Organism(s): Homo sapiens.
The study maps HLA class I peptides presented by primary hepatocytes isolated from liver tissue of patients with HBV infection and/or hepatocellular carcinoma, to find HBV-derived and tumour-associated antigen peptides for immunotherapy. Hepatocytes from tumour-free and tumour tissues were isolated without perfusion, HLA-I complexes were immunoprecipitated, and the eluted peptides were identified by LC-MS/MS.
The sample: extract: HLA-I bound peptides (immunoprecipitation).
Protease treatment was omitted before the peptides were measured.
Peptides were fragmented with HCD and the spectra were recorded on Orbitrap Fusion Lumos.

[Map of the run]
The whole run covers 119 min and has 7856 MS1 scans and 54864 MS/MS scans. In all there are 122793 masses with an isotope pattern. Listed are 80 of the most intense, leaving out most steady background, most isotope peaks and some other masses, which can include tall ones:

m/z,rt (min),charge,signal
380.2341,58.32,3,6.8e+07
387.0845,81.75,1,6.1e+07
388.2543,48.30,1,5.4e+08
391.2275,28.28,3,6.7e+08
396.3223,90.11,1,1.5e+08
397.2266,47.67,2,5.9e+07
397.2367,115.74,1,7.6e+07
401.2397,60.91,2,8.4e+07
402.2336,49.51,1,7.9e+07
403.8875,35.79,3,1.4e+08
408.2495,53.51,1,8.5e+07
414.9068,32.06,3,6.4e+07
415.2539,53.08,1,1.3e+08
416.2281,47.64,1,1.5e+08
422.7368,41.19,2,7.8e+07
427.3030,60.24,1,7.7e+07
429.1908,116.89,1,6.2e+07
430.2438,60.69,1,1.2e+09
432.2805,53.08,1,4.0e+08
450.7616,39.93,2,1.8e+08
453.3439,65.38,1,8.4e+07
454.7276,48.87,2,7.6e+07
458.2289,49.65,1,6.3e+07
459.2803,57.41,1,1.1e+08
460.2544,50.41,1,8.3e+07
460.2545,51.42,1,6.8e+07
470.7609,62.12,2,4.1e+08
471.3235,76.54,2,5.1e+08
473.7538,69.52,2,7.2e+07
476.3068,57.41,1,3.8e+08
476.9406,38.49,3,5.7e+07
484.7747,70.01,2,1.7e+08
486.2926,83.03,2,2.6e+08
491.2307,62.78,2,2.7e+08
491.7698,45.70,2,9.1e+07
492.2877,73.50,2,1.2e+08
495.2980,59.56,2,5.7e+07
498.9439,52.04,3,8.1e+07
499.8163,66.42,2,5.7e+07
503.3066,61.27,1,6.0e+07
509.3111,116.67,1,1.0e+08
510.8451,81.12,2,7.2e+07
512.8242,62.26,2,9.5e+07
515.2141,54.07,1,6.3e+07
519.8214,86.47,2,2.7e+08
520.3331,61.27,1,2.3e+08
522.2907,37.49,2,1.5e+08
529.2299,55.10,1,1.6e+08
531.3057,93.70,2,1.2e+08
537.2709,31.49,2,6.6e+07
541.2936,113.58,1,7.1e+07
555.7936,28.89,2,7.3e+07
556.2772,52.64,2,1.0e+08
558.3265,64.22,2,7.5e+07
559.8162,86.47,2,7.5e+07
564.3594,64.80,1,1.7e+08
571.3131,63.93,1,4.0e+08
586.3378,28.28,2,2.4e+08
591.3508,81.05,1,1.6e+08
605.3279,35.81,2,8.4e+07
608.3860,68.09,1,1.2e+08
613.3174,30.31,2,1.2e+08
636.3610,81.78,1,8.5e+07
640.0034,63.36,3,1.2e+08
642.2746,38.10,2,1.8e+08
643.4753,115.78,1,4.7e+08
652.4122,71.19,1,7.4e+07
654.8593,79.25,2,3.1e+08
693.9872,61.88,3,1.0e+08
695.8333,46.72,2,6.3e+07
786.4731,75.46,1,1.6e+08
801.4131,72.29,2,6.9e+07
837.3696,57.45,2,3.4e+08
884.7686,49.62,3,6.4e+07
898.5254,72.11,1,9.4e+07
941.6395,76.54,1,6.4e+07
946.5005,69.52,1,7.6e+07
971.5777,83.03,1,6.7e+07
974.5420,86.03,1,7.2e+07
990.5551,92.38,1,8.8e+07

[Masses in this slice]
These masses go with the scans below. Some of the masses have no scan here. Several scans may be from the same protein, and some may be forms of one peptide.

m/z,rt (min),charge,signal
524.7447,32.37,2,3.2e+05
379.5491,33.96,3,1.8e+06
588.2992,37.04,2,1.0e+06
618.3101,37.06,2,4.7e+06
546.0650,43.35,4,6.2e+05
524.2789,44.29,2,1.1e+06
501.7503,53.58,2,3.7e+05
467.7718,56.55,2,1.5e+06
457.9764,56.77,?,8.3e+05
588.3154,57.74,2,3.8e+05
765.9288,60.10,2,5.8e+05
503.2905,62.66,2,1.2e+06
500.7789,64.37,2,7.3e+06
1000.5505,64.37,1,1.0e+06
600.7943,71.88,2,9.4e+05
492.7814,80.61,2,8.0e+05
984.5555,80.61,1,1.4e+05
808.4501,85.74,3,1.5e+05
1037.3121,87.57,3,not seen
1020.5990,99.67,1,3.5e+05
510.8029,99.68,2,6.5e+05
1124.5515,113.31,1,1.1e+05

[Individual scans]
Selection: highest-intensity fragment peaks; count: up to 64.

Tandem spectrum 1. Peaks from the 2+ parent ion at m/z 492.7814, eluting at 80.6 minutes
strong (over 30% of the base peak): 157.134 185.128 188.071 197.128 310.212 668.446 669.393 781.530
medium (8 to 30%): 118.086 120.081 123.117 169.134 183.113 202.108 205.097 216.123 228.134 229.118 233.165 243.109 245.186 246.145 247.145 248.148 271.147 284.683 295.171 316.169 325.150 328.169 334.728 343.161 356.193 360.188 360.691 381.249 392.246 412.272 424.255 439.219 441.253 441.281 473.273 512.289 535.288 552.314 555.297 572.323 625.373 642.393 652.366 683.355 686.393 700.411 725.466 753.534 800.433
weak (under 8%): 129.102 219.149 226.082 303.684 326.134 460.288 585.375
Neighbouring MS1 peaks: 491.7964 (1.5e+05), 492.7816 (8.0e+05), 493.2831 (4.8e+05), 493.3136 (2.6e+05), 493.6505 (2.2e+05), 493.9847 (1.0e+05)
Top hit: ALMPVLNQV - 0.99
Protein: Exosome complex component MTR3 (EXOSC6, Q5RKV6)
Fragment assignments:
118.086	y1
246.145	y2
360.188	y3
473.273	y4
669.393	y6
800.433	y7
185.128	b2
316.169	b3
512.289	b5
625.373	b6
228.134	y2-H2O
229.118	y2-NH3
343.161	y3-NH3
652.366	y6-NH3
157.134	a2
310.212	PVL internal
328.169	MPV internal
356.193	LNQ internal
424.255	PVLN internal
441.253	LMPV internal
552.314	PVLNQ internal

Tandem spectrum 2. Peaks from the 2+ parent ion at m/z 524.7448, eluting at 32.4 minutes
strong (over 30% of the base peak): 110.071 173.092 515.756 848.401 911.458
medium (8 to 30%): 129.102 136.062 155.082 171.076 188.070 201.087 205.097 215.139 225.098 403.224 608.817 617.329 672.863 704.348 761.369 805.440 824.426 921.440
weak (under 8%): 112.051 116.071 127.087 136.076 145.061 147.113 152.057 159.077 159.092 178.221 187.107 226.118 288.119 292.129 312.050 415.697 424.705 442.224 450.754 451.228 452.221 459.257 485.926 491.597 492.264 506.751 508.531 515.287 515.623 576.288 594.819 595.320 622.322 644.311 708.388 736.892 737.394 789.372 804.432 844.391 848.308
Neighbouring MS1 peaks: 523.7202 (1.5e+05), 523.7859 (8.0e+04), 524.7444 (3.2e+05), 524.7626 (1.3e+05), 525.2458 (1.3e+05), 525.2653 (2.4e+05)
Top hit: AESGGARQSW - 0.99
Protein: Arf-GAP with Rho-GAP domain, ANK repeat and PH domain-containing protein 3 (ARAP3, Q8WWN8)
Fragment assignments:
205.097	y1
292.129	y2
576.288	y4
704.348	y6
761.369	y7
848.401	y8
424.705	y8^2
201.087	b2
288.119	b3
844.391	b9
415.697	y8-H2O^2
173.092	a2
159.092	immonium W

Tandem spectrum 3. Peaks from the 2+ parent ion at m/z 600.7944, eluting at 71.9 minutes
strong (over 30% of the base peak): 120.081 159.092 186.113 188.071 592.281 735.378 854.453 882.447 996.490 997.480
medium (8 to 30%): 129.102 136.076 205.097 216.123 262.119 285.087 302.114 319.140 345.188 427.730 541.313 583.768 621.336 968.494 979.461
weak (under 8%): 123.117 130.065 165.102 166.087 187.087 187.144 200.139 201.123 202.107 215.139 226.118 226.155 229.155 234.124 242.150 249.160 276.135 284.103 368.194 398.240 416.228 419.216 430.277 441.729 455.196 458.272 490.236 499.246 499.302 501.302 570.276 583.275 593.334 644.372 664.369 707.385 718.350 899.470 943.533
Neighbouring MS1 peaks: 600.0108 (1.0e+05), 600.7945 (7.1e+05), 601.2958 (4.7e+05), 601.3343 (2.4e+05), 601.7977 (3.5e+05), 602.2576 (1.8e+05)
Top hit: TSRLYNFNW - 0.99
Protein: Folate receptor beta (FOLR2, P14207) (or a close relative)
Fragment assignments:
205.097	y1
319.140	y2
345.188	b3
458.272	b4
621.336	b5
735.378	b6
368.194	b6^2
882.447	b7
441.729	b7^2
996.490	b8
187.087	y1-H2O
302.114	y2-NH3
718.350	b6-NH3
979.461	b8-NH3
490.236	b8-NH3^2
430.277	a4
707.385	a6
854.453	a7
968.494	a8
592.281	parent-NH3^2
234.124	NF-CO internal
262.119	NF internal
120.081	immonium F
136.076	immonium Y
159.092	immonium W

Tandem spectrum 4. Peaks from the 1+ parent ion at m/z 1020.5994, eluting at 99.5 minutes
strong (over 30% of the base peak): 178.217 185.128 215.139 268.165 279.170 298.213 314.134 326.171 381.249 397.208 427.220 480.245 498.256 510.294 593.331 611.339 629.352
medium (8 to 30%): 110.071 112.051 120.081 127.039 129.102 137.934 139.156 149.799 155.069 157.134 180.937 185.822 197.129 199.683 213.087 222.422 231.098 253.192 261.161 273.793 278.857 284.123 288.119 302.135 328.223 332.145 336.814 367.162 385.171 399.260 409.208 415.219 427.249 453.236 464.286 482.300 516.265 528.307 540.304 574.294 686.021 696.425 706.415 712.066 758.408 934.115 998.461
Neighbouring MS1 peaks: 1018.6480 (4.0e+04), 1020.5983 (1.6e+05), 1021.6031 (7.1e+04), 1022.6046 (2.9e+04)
Top hit: ALLTETIFL - 0.99
Protein: Leucine-rich repeat serine/threonine-protein kinase 2 (LRRK2, Q5S007)
Fragment assignments:
279.170	y2
185.128	b2
298.213	b3
399.260	b4
528.307	b5
629.352	b6
261.161	y2-H2O
381.249	b4-H2O
510.294	b5-H2O
611.339	b6-H2O
157.134	a2
314.134	TET-H2O internal
328.223	LLT internal
332.145	TET internal
120.081	immonium F

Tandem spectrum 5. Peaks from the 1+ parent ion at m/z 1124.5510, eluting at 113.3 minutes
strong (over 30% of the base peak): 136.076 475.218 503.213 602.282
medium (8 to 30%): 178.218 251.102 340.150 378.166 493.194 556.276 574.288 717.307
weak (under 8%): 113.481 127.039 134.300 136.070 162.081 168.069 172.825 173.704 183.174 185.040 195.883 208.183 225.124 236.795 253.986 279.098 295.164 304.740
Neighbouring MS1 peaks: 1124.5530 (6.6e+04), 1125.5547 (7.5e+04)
Top hit: [Gln->pyro-Glu]-QLDYVDLYL - 0.50 or [Gln->pyro-Glu]-QLDYVDLYI - 0.50
Protein: Aldo-keto reductase family 1 member C1 (AKR1C1, Q04828) (or a close relative)
Fragment assignments (top candidate):
295.164	y2
225.124	b2
340.150	b3
503.213	b4
602.282	b5
717.307	b6
475.218	a4
574.288	a5
251.102	DY-CO internal
279.098	DY internal
378.166	DYV internal
493.194	DYVD internal
136.076	immonium Y

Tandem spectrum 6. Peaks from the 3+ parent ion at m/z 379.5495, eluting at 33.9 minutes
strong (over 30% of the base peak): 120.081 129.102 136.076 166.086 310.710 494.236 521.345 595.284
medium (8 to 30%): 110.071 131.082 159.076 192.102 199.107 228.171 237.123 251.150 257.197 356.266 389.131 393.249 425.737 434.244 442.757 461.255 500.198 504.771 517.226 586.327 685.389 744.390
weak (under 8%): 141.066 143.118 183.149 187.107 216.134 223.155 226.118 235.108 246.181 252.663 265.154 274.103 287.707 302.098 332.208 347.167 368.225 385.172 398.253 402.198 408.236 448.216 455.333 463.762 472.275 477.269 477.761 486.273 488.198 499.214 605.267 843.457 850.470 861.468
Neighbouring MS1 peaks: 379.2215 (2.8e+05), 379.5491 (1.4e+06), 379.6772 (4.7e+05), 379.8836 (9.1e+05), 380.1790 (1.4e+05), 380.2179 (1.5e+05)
Top hit: KSADDVKKVF - 0.99
Protein: Parvalbumin alpha (PVALB, P20472)
Fragment assignments:
166.086	y1
265.154	y2
393.249	y3
521.345	y4
310.710	y5^2
368.225	y6^2
850.470	y7
425.737	y7^2
461.255	y8^2
504.771	y9^2
216.134	b2
402.198	b4
517.226	b5
744.390	b7
252.663	y4-NH3^2
199.107	b2-NH3
385.172	b4-NH3
499.214	b5-H2O
500.198	b5-NH3
274.103	SAD internal
302.098	ADD internal
356.266	VKK internal
389.131	SADD internal
455.333	VKKV internal
120.081	immonium F

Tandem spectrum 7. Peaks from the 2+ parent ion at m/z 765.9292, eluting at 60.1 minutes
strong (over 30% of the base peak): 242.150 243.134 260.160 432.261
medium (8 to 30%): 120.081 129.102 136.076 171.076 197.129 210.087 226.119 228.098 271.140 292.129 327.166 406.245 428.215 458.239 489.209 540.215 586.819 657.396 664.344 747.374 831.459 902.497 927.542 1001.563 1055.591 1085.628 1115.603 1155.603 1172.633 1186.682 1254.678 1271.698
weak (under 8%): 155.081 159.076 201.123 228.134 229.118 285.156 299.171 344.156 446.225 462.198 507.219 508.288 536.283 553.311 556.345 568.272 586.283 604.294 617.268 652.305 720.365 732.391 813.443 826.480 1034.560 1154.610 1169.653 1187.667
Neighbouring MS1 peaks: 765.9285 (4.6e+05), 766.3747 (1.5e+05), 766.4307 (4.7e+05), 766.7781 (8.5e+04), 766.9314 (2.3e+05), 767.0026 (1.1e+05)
Top hit: GTSVTSAKVAVNGVQL - 0.99
Protein: Serine hydrolase BPHL (BPHL, Q86WA6)
Fragment assignments:
260.160	y2
1085.628	y11
1186.682	y12
159.076	b2
446.225	b5
604.294	b7
732.391	b8
831.459	b9
902.497	b10
1001.563	b11
1115.603	b12
1172.633	b13
586.819	b13^2
1271.698	b14
242.150	y2-H2O
243.134	y2-NH3
1169.653	y12-NH3
228.098	b3-H2O
327.166	b4-H2O
428.215	b5-H2O
586.283	b7-H2O
813.443	b9-H2O
1154.610	b13-H2O
1155.603	b13-NH3
1254.678	b14-NH3
201.123	VT internal
228.134	VQ internal
271.140	VNG internal
285.156	AVN internal

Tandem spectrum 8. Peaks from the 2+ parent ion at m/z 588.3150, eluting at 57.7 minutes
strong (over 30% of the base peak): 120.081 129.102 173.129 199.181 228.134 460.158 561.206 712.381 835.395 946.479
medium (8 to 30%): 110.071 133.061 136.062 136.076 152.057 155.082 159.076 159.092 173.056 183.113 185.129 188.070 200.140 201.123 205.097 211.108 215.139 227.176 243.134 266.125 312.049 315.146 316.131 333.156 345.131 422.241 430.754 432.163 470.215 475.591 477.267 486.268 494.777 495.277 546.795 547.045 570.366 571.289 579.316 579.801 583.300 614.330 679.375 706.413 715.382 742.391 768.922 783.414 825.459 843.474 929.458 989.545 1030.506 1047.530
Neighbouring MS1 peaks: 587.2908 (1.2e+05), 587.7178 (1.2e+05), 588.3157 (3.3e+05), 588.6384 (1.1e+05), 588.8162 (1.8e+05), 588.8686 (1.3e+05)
Top hit: KTYSLLHQW - 0.99
Protein: Phosphatidylinositol 4-phosphate 3-kinase C2 domain-containing subunit alpha (PIK3C2A, O00443)
Fragment assignments:
205.097	y1
333.156	y2
470.215	y3
583.300	y4
783.414	y6
946.479	y7
1047.530	y8
706.413	b6
843.474	b7
422.241	b7^2
486.268	b8^2
315.146	y2-H2O
316.131	y2-NH3
929.458	y7-NH3
1030.506	y8-NH3
825.459	b7-H2O
477.267	b8-H2O^2
579.801	parent-NH3^2
110.071	immonium H
136.076	immonium Y
159.092	immonium W

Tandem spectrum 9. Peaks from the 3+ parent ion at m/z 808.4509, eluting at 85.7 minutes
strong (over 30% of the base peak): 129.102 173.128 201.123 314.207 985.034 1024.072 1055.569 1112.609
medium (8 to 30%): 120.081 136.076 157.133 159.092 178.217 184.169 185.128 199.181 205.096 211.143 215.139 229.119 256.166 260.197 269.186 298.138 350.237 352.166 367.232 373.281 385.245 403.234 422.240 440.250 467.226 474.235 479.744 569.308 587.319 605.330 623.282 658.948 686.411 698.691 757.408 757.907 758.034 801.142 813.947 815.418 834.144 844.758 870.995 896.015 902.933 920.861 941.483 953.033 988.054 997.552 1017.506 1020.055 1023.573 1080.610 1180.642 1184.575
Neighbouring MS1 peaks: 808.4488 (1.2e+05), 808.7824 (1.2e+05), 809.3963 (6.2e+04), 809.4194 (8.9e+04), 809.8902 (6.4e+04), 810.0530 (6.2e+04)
Top hit: SLLAANNLLAGLRGEPM[Oxidation]PSELKL - 0.90
Protein: Glyoxylate reductase/hydroxypyruvate reductase (GRHPR, Q9UBQ7)
Fragment assignments:
260.197	y2
373.281	y3
686.411	y6
757.408	y14^2
813.947	y15^2
1020.055	y19^2
1055.569	y20^2
201.123	b2
314.207	b3
385.245	b4
988.054	y19-CH4SO^2
1023.573	y20-CH4SO^2
367.232	b4-H2O
173.128	a2
256.166	LAA internal
1024.072	y20-CH4SO^2 iso1

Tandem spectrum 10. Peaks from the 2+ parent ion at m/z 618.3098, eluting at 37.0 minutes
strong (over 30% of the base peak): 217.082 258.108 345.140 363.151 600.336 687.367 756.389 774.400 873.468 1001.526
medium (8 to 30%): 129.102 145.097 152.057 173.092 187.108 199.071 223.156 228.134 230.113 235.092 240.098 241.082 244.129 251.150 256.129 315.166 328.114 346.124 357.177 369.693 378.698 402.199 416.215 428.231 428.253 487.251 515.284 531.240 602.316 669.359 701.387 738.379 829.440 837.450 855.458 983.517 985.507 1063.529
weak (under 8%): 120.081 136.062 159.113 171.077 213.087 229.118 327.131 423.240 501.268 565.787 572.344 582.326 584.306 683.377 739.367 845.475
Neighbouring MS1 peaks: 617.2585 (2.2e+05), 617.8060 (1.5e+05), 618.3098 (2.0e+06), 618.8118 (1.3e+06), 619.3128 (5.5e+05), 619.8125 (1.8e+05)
Top hit: TAKDALSSVQES - 0.99
Protein: Apolipoprotein C-III (APOC3, P02656)
Fragment assignments:
235.092	y2
363.151	y3
1063.529	y10
173.092	b2
416.215	b4
487.251	b5
600.336	b6
687.367	b7
774.400	b8
873.468	b9
1001.526	b10
501.268	b10^2
565.787	b11^2
217.082	y2-H2O
345.140	y3-H2O
346.124	y3-NH3
531.240	y5-H2O
582.326	b6-H2O
669.359	b7-H2O
756.389	b8-H2O
378.698	b8-H2O^2
855.458	b9-H2O
428.231	b9-H2O^2
983.517	b10-H2O
145.097	a2
572.344	a6
845.475	a9
159.113	SV-CO internal
187.108	SV internal
228.134	VQ internal
230.113	QE-CO internal
240.098	QE-H2O internal
244.129	KD internal
258.108	QE internal
315.166	AKD internal
357.177	VQE internal
402.199	SSVQ internal
428.253	KDAL internal

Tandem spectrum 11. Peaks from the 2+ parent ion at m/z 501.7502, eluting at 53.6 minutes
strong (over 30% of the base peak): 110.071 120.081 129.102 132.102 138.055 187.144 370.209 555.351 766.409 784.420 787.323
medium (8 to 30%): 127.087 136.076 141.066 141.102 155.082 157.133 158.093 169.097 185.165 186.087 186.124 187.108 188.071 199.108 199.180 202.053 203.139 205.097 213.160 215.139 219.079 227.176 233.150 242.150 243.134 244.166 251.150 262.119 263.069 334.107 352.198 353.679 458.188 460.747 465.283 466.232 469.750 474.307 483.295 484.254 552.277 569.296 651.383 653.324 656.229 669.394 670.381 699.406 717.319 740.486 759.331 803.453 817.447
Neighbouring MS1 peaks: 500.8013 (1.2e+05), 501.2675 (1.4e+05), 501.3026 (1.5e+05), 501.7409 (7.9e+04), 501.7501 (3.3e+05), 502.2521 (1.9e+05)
Top hit: AM[Oxidation]DSVLHTL - 0.99
Protein: Leucine-rich repeat serine/threonine-protein kinase 2 (LRRK2, Q5S007)
Fragment assignments:
132.102	y1
233.150	y2
370.209	y3
483.295	y4
242.150	y4^2
669.394	y6
784.420	y7
466.232	y8^2
219.079	b2
334.107	b3
215.139	y2-H2O
352.198	y3-H2O
465.283	y4-H2O
651.383	y6-H2O
766.409	y7-H2O
155.082	b2-CH4SO
569.296	b6-CH4SO
469.750	parent-CH4SO^2
110.071	immonium H

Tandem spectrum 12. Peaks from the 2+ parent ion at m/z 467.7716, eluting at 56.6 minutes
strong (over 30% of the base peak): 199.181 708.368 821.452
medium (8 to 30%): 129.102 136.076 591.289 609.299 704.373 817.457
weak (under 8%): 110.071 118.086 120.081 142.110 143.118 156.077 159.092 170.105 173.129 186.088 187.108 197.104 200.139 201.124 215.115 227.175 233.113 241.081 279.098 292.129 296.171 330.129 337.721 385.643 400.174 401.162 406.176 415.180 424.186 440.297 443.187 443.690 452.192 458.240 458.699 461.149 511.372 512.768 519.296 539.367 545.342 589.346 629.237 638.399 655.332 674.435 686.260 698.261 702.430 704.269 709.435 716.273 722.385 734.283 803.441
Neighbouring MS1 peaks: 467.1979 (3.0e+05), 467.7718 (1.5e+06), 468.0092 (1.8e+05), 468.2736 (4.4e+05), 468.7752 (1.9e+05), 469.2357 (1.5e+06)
Top hit: LLGRVYDV - 0.99
Protein: Neuferricin (CYB5D2, Q8WUJ1)
Fragment assignments:
118.086	y1
233.113	y2
708.368	y6
821.452	y7
227.175	b2
440.297	b4
539.367	b5
702.430	b6
817.457	b7
803.441	y7-H2O
199.181	a2
511.372	a5
674.435	a6
279.098	YD internal
136.076	immonium Y

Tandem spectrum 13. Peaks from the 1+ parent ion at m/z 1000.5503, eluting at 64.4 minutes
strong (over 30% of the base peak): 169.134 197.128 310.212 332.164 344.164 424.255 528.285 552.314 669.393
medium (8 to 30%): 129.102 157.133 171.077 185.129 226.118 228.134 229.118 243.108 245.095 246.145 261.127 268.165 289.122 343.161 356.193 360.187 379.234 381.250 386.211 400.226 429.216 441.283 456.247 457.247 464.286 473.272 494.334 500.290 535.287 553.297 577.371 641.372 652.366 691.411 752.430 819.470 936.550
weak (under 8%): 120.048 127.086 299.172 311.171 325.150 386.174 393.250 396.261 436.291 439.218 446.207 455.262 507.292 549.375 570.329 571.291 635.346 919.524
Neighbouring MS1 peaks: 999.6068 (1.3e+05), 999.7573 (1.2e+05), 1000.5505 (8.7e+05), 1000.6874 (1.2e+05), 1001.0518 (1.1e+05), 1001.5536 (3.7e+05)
Relative to scan 1, this peptide measures about 15.99 Da heavier. The peaks in common include that scan's b2, y2, y3, y4 and y6. Shifted by that mass: that scan's b3 to 332.164, b5 to 528.285, b6 to 641.372.
Top hit: ALM[Oxidation]PVLNQV - 0.99
Protein: Exosome complex component MTR3 (EXOSC6, Q5RKV6)
Fragment assignments:
246.145	y2
360.187	y3
473.272	y4
669.393	y6
185.129	b2
332.164	b3
429.216	b4
528.285	b5
641.372	b6
228.134	y2-H2O
455.262	y4-H2O
456.247	y4-NH3
652.366	y6-NH3
752.430	y7-CH4SO
268.165	b3-CH4SO
464.286	b5-CH4SO
577.371	b6-CH4SO
691.411	b7-CH4SO
819.470	b8-CH4SO
157.133	a2
500.290	a5
936.550	parent-CH4SO
310.212	PVL internal
344.164	M[Oxidation]PV internal
356.193	LNQ internal
424.255	PVLN internal
457.247	LM[Oxidation]PV internal
552.314	PVLNQ internal

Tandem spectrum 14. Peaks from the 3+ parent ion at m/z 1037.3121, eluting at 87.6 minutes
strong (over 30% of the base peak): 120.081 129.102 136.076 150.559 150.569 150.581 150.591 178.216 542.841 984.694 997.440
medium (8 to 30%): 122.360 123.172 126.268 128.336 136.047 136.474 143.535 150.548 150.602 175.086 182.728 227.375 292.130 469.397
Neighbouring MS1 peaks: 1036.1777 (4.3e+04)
Top hit: unknown

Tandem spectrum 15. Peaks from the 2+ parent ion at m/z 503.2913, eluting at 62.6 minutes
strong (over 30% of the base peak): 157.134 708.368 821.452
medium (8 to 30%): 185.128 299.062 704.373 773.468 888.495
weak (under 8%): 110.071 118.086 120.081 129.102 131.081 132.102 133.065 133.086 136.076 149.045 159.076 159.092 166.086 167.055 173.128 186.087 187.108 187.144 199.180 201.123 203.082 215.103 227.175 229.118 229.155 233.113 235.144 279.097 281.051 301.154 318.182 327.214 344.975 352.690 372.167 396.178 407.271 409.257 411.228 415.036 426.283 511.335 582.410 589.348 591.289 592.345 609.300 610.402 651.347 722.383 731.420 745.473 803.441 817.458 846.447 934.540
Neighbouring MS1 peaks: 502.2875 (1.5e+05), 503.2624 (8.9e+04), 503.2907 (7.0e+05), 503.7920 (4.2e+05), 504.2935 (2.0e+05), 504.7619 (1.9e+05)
Compared with scan 12, this peptide measures about 71.04 Da heavier. The peaks in common include that scan's y1, y2, y6 and y7. Shifted by that mass: that scan's b4 to 511.335 (b5 here), b5 to 610.402 (b6 here), b6 to 773.468 (b7 here), b7 to 888.495 (b8 here).
Top hit: ALLGRVYDV - 0.98
Protein: Neuferricin (CYB5D2, Q8WUJ1)
Fragment assignments:
118.086	y1
233.113	y2
396.178	y3
651.347	y5
708.368	y6
821.452	y7
411.228	y7^2
934.540	y8
185.128	b2
511.335	b5
610.402	b6
773.468	b7
888.495	b8
215.103	y2-H2O
803.441	y7-H2O
157.134	a2
582.410	a6
745.473	a7
199.180	LL-CO internal
227.175	LL internal
279.097	YD internal
327.214	LGR internal
426.283	LGRV internal
136.076	immonium Y

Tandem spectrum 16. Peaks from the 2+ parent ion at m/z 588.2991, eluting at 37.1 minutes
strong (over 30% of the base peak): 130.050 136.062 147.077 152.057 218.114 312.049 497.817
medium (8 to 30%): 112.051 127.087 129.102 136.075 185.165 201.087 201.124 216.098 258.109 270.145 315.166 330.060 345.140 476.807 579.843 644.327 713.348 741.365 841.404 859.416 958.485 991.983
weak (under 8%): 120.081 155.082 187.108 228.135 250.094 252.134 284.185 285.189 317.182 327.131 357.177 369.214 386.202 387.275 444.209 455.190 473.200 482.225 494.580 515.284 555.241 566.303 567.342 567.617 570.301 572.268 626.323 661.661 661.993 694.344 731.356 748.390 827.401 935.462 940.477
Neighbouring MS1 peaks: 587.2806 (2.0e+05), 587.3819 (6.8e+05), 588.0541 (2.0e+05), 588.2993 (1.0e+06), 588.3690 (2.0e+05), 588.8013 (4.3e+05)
Top hit: LSSVQESQVAQ - 0.99
Protein: Apolipoprotein C-III (APOC3, P02656)
Fragment assignments:
147.077	y1
218.114	y2
317.182	y3
201.124	b2
515.284	b5
644.327	b6
731.356	b7
859.416	b8
958.485	b9
130.050	y1-NH3
201.087	y2-NH3
270.145	b3-H2O
369.214	b4-H2O
713.348	b7-H2O
841.404	b8-H2O
940.477	b9-H2O
315.166	SVQ internal
327.131	QES-H2O internal
345.140	QES internal
357.177	VQE internal
386.202	SQVA internal
444.209	SVQE internal
473.200	QESQ internal

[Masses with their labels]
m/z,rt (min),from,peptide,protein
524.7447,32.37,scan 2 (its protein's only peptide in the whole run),AESGGARQSW,ARAP3 (rests on one peptide)
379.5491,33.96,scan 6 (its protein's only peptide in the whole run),KSADDVKKVF,PVALB (rests on one peptide)
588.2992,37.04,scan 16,LSSVQESQVAQ,APOC3
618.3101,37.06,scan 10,TAKDALSSVQES,APOC3
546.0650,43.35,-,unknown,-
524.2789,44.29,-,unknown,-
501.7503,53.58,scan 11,AM[Oxidation]DSVLHTL,LRRK2
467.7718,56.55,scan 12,LLGRVYDV,CYB5D2
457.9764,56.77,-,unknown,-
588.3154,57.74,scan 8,KTYSLLHQW,PIK3C2A
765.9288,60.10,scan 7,GTSVTSAKVAVNGVQL,BPHL
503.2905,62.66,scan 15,ALLGRVYDV,CYB5D2
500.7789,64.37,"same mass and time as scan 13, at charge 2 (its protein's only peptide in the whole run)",ALM[Oxidation]PVLNQV,EXOSC6 (rests on one peptide)
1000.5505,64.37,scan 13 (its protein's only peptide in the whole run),ALM[Oxidation]PVLNQV,EXOSC6 (rests on one peptide)
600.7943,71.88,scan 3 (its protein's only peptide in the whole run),TSRLYNFNW,FOLR2 (or a close relative) (rests on one peptide)
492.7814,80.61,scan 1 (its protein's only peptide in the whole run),ALMPVLNQV,EXOSC6 (rests on one peptide)
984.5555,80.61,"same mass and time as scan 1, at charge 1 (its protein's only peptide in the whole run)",ALMPVLNQV,EXOSC6 (rests on one peptide)
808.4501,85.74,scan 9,SLLAANNLLAGLRGEPM[Oxidation]PSELKL,GRHPR
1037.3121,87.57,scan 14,unknown,-
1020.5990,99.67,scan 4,ALLTETIFL,LRRK2
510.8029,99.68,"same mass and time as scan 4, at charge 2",ALLTETIFL,LRRK2
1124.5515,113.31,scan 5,[Gln->pyro-Glu]-QLDYVDLYL (I or L uncertain),AKR1C1 (or a close relative)

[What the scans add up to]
- Scans 4 and 11: 2 peptides of Leucine-rich repeat serine/threonine-protein kinase 2 (LRRK2, Q5S007). These scans cover residues 317-325 and 585-593 of its 2527 residues.
- Scans 10 and 16: 2 peptides of Apolipoprotein C-III (APOC3, P02656). These scans cover residues 42-57 of its 99 residues.
- Scans 12 and 15: 2 peptides of Neuferricin (CYB5D2, Q8WUJ1). These scans cover residues 58-66 of its 264 residues.